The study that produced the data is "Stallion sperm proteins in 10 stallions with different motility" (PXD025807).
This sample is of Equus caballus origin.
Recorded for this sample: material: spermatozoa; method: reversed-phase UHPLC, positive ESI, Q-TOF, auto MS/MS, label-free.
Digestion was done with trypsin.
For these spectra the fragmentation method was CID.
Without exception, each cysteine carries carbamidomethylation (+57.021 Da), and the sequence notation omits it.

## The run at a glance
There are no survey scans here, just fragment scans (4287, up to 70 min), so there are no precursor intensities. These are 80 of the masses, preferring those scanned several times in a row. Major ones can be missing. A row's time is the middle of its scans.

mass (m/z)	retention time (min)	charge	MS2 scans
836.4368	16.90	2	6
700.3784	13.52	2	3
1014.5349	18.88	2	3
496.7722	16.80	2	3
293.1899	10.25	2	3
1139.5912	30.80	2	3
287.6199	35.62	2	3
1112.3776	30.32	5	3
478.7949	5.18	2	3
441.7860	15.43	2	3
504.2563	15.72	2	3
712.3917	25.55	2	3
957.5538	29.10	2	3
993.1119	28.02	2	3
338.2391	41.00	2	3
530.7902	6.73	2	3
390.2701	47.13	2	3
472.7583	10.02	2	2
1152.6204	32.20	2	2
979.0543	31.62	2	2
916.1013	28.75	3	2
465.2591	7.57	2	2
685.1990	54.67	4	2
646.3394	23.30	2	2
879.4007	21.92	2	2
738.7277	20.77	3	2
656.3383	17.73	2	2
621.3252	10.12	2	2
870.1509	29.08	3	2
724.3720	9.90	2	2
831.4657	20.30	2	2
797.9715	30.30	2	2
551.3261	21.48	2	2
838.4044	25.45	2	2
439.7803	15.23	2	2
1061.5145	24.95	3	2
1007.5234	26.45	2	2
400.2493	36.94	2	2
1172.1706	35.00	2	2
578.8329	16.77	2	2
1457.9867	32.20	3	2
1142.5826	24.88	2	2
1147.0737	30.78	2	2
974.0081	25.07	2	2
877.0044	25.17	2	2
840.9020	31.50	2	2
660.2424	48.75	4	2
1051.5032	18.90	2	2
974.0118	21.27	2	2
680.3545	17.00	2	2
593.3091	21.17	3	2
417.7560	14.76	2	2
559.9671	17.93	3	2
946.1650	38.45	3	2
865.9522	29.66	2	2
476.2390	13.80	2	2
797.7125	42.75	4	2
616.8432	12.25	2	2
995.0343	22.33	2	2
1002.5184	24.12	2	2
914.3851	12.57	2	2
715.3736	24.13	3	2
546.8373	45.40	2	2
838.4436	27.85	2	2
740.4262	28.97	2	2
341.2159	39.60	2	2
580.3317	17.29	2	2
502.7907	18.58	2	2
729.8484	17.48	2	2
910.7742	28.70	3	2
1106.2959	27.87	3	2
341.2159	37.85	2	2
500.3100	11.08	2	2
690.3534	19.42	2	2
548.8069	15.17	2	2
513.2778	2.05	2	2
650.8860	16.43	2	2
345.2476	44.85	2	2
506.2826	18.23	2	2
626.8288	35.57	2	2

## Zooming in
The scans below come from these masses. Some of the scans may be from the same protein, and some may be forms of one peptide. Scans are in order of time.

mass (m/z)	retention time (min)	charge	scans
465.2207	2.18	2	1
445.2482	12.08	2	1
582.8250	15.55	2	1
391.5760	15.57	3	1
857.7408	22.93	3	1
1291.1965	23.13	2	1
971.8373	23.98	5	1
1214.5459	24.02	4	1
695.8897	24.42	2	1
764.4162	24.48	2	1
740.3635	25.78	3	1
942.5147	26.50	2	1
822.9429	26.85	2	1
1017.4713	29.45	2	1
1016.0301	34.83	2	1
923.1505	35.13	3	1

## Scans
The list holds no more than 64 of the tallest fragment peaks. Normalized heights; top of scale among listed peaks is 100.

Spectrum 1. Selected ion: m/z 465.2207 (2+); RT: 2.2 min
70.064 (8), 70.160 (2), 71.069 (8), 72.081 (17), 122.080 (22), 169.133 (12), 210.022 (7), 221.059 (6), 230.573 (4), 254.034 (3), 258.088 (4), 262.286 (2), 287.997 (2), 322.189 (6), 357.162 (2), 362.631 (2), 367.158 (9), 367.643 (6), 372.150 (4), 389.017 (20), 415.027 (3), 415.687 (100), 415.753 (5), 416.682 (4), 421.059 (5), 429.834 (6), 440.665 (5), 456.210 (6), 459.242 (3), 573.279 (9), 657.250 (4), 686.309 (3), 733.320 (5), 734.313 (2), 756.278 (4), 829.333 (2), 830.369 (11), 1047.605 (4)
Suggested sequence: VPCGGHFR, probability 98%
Fragment matches: 70.064 (P immonium); 72.081 (V immonium); 169.133 (a2); 258.088 (int(PC)); 322.189 (y2); 357.162 (b3); 367.158 (y6++); 415.687 (y7++); 456.210 (p-H2O++); 459.242 (y3); 573.279 (y5); 733.320 (y6); 830.369 (y7)

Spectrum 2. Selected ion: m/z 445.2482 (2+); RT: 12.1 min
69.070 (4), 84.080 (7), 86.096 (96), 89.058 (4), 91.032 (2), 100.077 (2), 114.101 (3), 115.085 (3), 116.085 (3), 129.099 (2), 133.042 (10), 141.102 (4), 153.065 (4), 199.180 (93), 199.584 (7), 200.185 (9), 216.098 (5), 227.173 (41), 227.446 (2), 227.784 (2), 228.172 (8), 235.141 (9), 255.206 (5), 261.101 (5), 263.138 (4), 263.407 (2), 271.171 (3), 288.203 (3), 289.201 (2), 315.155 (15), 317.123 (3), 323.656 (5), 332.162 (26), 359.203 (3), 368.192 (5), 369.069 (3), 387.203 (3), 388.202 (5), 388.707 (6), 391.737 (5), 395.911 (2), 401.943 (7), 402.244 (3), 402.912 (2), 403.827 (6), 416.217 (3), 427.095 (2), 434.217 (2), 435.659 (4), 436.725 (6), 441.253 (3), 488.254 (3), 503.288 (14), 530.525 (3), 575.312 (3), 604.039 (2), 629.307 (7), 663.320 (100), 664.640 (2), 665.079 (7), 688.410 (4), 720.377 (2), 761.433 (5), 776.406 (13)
Suggested sequence: LICTNIR, probability 45%; or LICTNLR, probability 45%
The I/L forms fit the peaks equally well.
Fragment matches (best match): 86.096 (L/I immonium); 133.042 (C(cam) immonium); 199.180 (a2); 200.185 (a2 iso1); 216.098 (int(TN)); 227.173 (b2); 271.171 (y2-NH3); 288.203 (y2); 323.656 (y5-NH3++); 332.162 (y5++); 359.203 (a3); 387.203 (b3); 388.707 (y6++); 402.244 (y3); 488.254 (b4); 503.288 (y4); 663.320 (y5); 776.406 (y6)

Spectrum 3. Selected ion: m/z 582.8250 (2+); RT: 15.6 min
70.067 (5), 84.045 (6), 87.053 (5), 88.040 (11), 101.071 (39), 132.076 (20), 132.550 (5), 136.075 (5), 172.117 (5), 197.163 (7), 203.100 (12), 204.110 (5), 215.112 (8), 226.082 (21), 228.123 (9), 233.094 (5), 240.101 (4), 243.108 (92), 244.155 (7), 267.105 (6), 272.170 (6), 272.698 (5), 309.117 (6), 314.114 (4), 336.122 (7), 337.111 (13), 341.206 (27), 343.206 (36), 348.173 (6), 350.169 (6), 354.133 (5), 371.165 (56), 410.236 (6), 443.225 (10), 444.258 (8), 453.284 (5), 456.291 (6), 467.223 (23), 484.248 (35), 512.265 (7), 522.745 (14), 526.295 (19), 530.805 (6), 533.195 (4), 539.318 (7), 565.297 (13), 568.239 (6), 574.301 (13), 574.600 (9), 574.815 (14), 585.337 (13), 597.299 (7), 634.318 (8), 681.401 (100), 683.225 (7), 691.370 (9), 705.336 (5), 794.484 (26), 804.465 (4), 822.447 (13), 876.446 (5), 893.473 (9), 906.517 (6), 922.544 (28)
Suggested sequence: none found

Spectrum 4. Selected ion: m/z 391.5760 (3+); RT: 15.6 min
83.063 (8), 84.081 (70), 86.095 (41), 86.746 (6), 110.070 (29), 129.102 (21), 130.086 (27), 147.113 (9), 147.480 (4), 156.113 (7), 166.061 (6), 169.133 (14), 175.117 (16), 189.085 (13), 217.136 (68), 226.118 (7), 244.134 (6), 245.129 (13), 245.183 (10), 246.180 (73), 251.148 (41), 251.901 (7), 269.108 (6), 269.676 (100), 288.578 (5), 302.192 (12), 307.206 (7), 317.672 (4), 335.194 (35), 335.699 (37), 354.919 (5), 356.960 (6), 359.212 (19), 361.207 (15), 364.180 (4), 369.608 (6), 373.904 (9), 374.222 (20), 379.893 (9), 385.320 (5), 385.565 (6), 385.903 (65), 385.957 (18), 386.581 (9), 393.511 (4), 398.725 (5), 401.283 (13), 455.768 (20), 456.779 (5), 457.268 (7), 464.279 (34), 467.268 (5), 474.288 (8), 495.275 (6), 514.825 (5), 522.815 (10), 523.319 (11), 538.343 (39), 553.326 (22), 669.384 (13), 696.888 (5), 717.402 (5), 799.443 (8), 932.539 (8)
Suggested sequence: KLTLDKLDVK, probability 99%
Fragment matches: 84.081 (K-NH3 immonium); 86.095 (L/I immonium); 129.102 (y1-H2O); 130.086 (y1-NH3); 147.113 (y1); 246.180 (y2); 359.212 (y6++); 361.207 (y3); 385.903 (p-NH3+++); 455.768 (b8-NH3++); 457.268 (y4-NH3); 464.279 (b8++); 474.288 (y4); 522.815 (y9++); 523.319 (y9++ iso1); 553.326 (b5-H2O); 717.402 (y6)

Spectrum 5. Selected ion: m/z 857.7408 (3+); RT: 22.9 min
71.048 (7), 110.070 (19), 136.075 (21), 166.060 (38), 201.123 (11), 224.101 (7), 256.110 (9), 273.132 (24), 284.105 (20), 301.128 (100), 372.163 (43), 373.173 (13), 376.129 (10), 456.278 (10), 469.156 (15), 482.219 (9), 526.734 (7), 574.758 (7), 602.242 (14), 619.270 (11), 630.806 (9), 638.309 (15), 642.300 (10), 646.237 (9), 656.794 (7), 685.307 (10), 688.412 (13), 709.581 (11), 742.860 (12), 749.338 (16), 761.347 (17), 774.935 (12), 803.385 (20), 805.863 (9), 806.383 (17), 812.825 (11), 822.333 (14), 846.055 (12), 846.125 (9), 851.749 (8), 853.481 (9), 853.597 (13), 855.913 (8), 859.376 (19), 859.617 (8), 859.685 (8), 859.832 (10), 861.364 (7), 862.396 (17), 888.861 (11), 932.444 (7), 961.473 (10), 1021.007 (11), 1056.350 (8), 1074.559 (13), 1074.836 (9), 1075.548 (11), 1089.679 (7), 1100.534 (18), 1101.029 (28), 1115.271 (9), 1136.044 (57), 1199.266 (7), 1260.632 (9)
Suggested sequence: YHACGGTLLNSHWLVTAAHCFR, probability 99%
Fragment matches: 110.070 (H immonium); 136.075 (Y immonium); 201.123 (int(VT)); 273.132 (a2); 301.128 (b2); 372.163 (b3); 376.129 (int(CGGT)); 482.219 (y3); 602.242 (y4-NH3); 619.270 (y4); 646.237 (b6); 742.860 (y12++); 749.338 (b13++); 761.347 (y6); 803.385 (y21+++); 851.749 (p-H2O+++); 862.396 (y7); 932.444 (b17-H2O++); 961.473 (y8); 1074.559 (y9); 1100.534 (y19++); 1101.029 (y19++ iso1); 1136.044 (y20++); 1260.632 (y10)

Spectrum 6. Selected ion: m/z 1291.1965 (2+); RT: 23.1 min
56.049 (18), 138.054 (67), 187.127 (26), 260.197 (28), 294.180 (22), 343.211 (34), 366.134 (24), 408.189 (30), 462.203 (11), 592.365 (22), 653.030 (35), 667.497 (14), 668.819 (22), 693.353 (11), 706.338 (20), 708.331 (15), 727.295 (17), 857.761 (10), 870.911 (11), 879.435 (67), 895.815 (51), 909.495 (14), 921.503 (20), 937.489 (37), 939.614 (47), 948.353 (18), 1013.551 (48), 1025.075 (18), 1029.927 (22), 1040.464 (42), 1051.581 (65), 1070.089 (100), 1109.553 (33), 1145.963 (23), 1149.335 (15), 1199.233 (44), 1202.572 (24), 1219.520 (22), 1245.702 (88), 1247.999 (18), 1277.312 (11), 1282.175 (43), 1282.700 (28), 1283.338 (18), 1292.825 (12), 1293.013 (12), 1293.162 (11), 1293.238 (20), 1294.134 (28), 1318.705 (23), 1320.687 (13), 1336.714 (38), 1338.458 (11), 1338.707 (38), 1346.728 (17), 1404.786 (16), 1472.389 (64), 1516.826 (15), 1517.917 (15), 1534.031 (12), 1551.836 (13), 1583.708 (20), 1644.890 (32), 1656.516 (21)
Suggested sequence: IGSNALHMIQLGTPPPPTTQALPAR, probability 90%
Fragment matches: 343.211 (y3); 909.495 (a9); 937.489 (b9); 1013.551 (y19++); 1051.581 (y10); 1070.089 (y20++); 1245.702 (y12); 1282.175 (p-H2O++); 1282.700 (p-NH3++); 1318.705 (b13-H2O); 1336.714 (b13); 1346.728 (y13); 1516.826 (y15); 1644.890 (y16)

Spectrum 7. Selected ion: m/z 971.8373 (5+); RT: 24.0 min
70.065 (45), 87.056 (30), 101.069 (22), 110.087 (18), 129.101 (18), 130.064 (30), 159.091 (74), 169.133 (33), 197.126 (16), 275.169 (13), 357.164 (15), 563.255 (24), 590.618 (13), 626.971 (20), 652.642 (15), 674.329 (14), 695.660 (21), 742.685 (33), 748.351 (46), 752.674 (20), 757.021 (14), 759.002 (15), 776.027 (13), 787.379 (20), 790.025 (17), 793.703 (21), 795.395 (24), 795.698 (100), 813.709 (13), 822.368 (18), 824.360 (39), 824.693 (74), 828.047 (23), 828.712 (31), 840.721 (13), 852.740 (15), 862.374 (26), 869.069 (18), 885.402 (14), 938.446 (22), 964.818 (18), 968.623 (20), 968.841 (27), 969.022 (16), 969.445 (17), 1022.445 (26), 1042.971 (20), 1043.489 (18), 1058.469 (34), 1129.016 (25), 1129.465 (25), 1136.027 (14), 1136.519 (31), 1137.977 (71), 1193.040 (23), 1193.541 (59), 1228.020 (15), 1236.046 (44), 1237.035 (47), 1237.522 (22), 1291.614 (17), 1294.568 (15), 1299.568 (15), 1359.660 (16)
Suggested sequence: RPPNCDIYKDVLHCTNTWNPVCATDDITYHNICTFCQQK, probability 60%; or something unlisted, probability 40%
Fragment matches: 70.065 (P immonium); 87.056 (N immonium); 101.069 (Q immonium); 129.101 (y1-H2O); 159.091 (W immonium); 275.169 (y2); 563.255 (y4); 695.660 (b17+++); 795.698 (b19+++); 824.360 (y20+++); 824.693 (y20+++ iso1); 828.047 (b20+++); 862.374 (y21+++); 1022.445 (y16++); 1042.971 (b17++); 1129.465 (y18-NH3++); 1136.027 (b18++); 1136.519 (b18++ iso1); 1137.977 (y18++); 1193.040 (b19++); 1193.541 (b19++ iso1); 1236.046 (y20++)

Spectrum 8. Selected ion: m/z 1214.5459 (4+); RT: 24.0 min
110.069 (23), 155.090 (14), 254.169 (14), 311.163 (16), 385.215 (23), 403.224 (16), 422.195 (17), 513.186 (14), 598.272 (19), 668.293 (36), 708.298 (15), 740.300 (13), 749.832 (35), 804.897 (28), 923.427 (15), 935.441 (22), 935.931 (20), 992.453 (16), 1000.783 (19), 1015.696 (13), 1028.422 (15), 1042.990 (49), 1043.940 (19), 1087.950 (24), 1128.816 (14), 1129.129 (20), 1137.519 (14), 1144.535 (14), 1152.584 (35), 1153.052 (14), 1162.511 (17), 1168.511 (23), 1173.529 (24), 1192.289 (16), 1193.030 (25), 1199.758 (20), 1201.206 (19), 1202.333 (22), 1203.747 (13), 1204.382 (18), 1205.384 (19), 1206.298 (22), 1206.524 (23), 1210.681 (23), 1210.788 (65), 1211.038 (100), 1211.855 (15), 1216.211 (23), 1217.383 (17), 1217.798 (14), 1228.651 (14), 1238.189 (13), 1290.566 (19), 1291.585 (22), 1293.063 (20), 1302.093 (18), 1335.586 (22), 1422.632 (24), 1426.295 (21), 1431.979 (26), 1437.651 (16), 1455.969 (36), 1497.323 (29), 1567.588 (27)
Suggested sequence: RPPNCDIYKDVLHCTNTWNPVCATDDITYHNICTFCQQK, probability 90%
Fragment matches: 110.069 (H immonium); 385.215 (y3-H2O); 403.224 (y3); 513.186 (int(HCTN)); 668.293 (y10++); 740.300 (b6); 749.832 (y11++); 804.897 (b13++); 935.441 (b15++); 992.453 (b16++); 1042.990 (b17++); 1128.816 (y27+++); 1144.535 (b9); 1193.030 (b19++); 1293.063 (y21++); 1335.586 (y10)

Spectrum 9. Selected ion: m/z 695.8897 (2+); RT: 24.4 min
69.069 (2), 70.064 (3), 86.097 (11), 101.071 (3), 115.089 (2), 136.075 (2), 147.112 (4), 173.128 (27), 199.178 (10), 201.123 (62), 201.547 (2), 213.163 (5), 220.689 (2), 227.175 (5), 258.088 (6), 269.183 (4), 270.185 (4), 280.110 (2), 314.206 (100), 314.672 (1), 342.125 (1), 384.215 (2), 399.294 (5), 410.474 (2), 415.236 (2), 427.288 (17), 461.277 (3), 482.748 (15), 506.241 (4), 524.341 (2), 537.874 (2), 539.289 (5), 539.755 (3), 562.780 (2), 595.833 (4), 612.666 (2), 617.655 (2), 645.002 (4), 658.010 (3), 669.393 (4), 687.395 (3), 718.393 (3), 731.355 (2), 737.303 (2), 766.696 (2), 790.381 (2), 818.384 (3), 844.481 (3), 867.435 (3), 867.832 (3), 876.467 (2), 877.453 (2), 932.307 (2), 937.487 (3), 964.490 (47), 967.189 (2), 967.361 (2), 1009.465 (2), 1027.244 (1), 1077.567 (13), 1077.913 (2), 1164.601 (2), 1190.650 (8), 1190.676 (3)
Suggested sequence: TVIIPCFVTNVK, probability 99%
Fragment matches: 70.064 (P immonium); 86.097 (L/I immonium); 147.112 (y1); 173.128 (a2); 199.178 (int(II-CO)); 201.123 (b2); 227.175 (int(II)); 258.088 (int(PC)); 314.206 (b3); 399.294 (a4); 427.288 (b4); 461.277 (y4); 482.748 (y8++); 524.341 (b5); 539.289 (y9++); 595.833 (y10++); 867.435 (y7); 964.490 (y8); 1077.567 (y9); 1190.650 (y10)

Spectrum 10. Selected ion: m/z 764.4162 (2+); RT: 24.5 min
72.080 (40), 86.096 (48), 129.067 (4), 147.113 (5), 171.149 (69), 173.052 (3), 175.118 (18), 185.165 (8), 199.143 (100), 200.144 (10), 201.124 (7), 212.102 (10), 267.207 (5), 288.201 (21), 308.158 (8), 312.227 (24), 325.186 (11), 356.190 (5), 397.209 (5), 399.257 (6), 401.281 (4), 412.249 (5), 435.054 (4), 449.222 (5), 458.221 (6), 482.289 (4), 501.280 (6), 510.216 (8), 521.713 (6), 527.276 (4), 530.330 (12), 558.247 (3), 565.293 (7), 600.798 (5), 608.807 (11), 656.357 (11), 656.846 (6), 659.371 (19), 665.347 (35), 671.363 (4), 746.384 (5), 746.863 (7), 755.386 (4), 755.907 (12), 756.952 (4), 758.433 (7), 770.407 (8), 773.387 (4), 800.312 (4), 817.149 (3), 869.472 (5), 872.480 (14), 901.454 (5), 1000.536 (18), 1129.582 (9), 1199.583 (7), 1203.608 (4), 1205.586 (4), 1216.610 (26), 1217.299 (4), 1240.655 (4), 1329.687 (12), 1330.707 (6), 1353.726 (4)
Suggested sequence: VVISEQNVEELLR, probability 99%
Fragment matches: 72.080 (V immonium); 86.096 (L/I immonium); 171.149 (a2); 175.118 (y1); 199.143 (b2); 200.144 (b2 iso1); 201.124 (int(IS)); 288.201 (y2); 312.227 (b3); 399.257 (b4); 401.281 (y3); 458.221 (int(ISEQ)); 530.330 (y4); 565.293 (y9++); 608.807 (y10++); 656.357 (b6); 656.846 (y11-NH3++); 659.371 (y5); 665.347 (y11++); 755.907 (p-NH3++); 758.433 (y6); 770.407 (b7); 869.472 (b8); 872.480 (y7); 1000.536 (y8); 1129.582 (y9); 1199.583 (y10-NH3); 1216.610 (y10); 1240.655 (b11); 1329.687 (y11); 1353.726 (b12)

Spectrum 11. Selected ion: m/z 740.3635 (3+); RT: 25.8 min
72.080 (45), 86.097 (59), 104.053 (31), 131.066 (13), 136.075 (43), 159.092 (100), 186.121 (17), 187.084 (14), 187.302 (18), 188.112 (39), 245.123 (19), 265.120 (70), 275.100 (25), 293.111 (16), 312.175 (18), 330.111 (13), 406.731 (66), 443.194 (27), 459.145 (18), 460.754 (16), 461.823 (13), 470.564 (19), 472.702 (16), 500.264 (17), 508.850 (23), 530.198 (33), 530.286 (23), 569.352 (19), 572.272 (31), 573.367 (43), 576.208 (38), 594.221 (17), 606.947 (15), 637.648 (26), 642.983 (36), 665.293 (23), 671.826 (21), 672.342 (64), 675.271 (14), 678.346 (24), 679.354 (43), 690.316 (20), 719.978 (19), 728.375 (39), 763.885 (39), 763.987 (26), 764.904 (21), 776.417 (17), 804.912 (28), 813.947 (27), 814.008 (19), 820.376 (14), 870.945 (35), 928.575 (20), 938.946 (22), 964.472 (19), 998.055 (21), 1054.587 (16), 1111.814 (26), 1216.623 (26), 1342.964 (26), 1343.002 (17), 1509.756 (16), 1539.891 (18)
Suggested sequence: EYWDVALTVDNHVFFAHR, probability 99%
Fragment matches: 72.080 (V immonium); 86.097 (L/I immonium); 136.075 (Y immonium); 159.092 (W immonium); 265.120 (a2); 275.100 (b2-H2O); 293.111 (b2); 312.175 (y2); 530.286 (y4); 576.208 (b4-H2O); 594.221 (b4); 671.826 (y11++); 675.271 (b5-H2O); 728.375 (y12++); 763.885 (y13++); 776.417 (y6); 804.912 (y14-NH3++); 870.945 (y15++); 1509.756 (y13-NH3)

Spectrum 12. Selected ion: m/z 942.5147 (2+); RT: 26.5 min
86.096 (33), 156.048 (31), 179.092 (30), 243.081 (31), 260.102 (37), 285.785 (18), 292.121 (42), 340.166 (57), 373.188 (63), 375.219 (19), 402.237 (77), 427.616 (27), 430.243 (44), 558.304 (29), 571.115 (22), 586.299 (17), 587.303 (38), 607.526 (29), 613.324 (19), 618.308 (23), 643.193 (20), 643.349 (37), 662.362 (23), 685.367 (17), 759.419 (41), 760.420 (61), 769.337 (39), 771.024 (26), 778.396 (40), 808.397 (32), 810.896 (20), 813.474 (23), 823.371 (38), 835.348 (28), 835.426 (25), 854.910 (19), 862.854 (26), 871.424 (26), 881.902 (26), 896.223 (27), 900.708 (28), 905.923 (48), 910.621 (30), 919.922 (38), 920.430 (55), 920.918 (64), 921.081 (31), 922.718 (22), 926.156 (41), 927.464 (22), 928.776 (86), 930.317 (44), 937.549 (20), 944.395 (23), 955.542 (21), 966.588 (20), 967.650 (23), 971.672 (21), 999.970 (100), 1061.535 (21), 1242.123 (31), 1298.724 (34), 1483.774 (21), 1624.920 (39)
Suggested sequence: MQINVQNVVVGDLVEVK, probability 90%
Fragment matches: 86.096 (L/I immonium); 243.081 (b2-NH3); 260.102 (b2); 373.188 (b3); 375.219 (y3); 558.304 (a5); 586.299 (b5); 685.367 (y6-NH3); 759.419 (y7); 927.464 (b8); 1298.724 (y12); 1624.920 (y15)

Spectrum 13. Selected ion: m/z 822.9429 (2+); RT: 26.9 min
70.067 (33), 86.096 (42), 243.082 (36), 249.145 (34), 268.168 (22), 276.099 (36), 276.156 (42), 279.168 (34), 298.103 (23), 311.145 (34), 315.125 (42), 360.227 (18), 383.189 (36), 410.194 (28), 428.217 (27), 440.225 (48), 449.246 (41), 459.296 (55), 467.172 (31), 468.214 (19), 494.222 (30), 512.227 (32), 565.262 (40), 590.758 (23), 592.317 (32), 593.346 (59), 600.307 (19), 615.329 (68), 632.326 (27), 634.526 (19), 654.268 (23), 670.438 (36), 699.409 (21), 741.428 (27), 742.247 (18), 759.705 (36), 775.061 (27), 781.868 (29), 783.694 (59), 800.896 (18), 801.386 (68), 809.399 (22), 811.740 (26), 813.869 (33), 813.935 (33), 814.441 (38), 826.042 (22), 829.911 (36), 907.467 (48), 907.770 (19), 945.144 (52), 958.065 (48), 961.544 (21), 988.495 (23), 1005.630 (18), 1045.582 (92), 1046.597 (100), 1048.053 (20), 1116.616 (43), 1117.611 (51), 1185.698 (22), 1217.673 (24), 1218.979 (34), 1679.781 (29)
Suggested sequence: QGEITAPEFLALVEK, probability 90%
Fragment matches: 70.067 (P immonium); 86.096 (L/I immonium); 276.156 (y2); 298.103 (b3-NH3); 315.125 (b3); 428.217 (b4); 512.227 (b5-NH3); 600.307 (b6); 813.935 (p-H2O++); 814.441 (p-NH3++); 1045.582 (y9); 1116.616 (y10); 1117.611 (y10 iso1); 1217.673 (y11)

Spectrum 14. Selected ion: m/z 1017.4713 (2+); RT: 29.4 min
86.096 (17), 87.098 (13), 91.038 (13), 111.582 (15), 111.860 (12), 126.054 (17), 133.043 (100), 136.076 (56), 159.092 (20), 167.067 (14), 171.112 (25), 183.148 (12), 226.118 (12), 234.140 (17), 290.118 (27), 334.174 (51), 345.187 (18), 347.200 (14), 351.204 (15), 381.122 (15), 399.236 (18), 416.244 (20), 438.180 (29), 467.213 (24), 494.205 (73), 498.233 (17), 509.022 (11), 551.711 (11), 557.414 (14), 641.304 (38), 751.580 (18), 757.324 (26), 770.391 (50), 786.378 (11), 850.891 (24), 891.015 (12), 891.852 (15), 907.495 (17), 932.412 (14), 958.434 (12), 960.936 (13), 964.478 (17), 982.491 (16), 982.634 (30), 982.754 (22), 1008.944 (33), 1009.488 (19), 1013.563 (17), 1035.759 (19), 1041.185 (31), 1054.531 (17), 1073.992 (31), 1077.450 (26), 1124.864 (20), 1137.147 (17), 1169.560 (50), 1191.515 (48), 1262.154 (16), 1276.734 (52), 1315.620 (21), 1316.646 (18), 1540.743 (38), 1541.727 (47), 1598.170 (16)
Suggested sequence: IGYCPQFDALLDYMTAR, probability 99%
Fragment matches: 86.096 (L/I immonium); 133.043 (C(cam) immonium); 136.076 (Y immonium); 171.112 (b2); 334.174 (b3); 347.200 (y3); 381.122 (int(GYC)); 494.205 (b4); 641.304 (y5); 850.891 (y14++); 932.412 (y15++); 960.936 (y16++); 964.478 (y8-H2O); 982.491 (y8); 1008.944 (p-NH3++); 1315.620 (y11); 1540.743 (y13)

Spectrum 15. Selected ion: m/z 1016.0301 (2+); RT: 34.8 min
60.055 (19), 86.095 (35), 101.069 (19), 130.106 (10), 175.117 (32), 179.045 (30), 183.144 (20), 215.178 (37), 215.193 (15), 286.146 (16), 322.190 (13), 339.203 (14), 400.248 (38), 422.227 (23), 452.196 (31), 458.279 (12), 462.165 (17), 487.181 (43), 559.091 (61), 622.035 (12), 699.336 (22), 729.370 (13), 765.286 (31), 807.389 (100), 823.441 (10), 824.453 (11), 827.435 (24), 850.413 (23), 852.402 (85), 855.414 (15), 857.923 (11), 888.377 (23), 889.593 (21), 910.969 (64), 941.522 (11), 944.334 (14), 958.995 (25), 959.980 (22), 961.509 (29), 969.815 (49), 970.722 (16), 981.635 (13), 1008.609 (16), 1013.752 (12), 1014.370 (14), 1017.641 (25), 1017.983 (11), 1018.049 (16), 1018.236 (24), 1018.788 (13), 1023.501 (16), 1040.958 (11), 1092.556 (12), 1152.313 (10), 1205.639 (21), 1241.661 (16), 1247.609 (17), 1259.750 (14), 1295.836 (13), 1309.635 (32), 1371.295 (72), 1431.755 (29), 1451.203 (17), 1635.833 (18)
Suggested sequence: IPQGFGN[+0.9840]LLEGLTCEILR, probability 35%; or something unlisted, probability 65%
Fragment matches: 86.095 (L/I immonium); 175.117 (y1); 339.203 (b3); 910.969 (y16++); 941.522 (b9); 961.509 (y8); 1431.755 (y12); 1635.833 (y14)

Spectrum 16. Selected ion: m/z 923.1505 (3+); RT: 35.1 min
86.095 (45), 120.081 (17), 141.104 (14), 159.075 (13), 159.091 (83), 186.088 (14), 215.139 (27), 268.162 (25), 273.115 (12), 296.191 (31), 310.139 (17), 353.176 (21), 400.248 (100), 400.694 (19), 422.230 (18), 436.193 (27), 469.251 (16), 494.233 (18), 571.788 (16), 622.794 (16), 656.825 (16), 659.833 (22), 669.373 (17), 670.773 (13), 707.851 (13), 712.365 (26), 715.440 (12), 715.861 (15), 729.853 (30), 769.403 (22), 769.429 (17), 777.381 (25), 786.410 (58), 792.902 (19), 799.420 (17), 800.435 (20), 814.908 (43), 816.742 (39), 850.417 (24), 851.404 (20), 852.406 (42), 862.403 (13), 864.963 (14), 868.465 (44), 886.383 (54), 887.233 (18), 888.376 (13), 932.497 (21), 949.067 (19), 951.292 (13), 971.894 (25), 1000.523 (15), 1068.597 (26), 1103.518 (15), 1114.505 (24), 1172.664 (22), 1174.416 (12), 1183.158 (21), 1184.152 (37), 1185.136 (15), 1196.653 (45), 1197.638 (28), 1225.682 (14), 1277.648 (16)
Suggested sequence: ITAPPDRWFSTWIGASIVTSLSSFK, probability 90%
Fragment matches: 86.095 (L/I immonium); 120.081 (F immonium); 159.091 (W immonium); 215.139 (b2); 268.162 (b3-H2O); 310.139 (int(PPD)); 469.251 (b8++); 729.853 (b12++); 769.403 (y7); 786.410 (b13++); 814.908 (b14++); 850.417 (b15++); 868.465 (y8); 1000.523 (y18-NH3++); 1068.597 (y10); 1185.136 (b22-H2O++); 1196.653 (y12)

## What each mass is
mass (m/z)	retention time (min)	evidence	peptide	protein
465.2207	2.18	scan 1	VPCGGHFR	Family with sequence similarity 209 member B (F6TI23)
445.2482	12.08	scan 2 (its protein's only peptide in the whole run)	LICTNIR (I or L uncertain)	Disintegrin and metalloproteinase domain-containing protein 1a-like (F7D753) (rests on one peptide)
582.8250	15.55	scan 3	unknown	-
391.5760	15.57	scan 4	KLTLDKLDVK	PGK2
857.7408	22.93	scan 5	YHACGGTLLNSHWLVTAAHCFR	ACR
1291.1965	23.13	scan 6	IGSNALHMIQLGTPPPPTTQALPAR	ACR
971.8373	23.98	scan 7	RPPNCDIYKDVLHCTNTWNPVCATDDITYHNICTFCQQK (uncertain)	Kazal-like domain-containing protein (A0A3Q2I1A3), if the peptide is right
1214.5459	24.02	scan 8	RPPNCDIYKDVLHCTNTWNPVCATDDITYHNICTFCQQK	Kazal-like domain-containing protein (A0A3Q2I1A3)
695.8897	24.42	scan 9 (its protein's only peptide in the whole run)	TVIIPCFVTNVK	CD47 (rests on one peptide)
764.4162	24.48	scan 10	VVISEQNVEELLR	BTB domain-containing protein (F7A6Z7)
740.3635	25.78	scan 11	EYWDVALTVDNHVFFAHR	BTB domain-containing protein (F7A6Z7)
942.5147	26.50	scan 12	MQINVQNVVVGDLVEVK	ATP1A4
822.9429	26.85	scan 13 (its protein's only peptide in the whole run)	QGEITAPEFLALVEK	EFCAB6 (rests on one peptide)
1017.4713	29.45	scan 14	IGYCPQFDALLDYMTAR	ABCA14
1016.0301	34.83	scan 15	IPQGFGN[+0.9840]LLEGLTCEILR (only a guess)	SPA17, if the peptide is right
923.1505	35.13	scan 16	ITAPPDRWFSTWIGASIVTSLSSFK	ACTRT2

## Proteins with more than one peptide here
- Scans 5 and 6: 2 peptides of Acrosin (ACR, F6ZRT9). These scans cover residues 71-92 and 290-314 of its 402 residues.
- Scans 10 and 11: 2 peptides of BTB domain-containing protein (LOC100066986, F7A6Z7). These scans cover residues 26-43 and 94-106 of its 590 residues.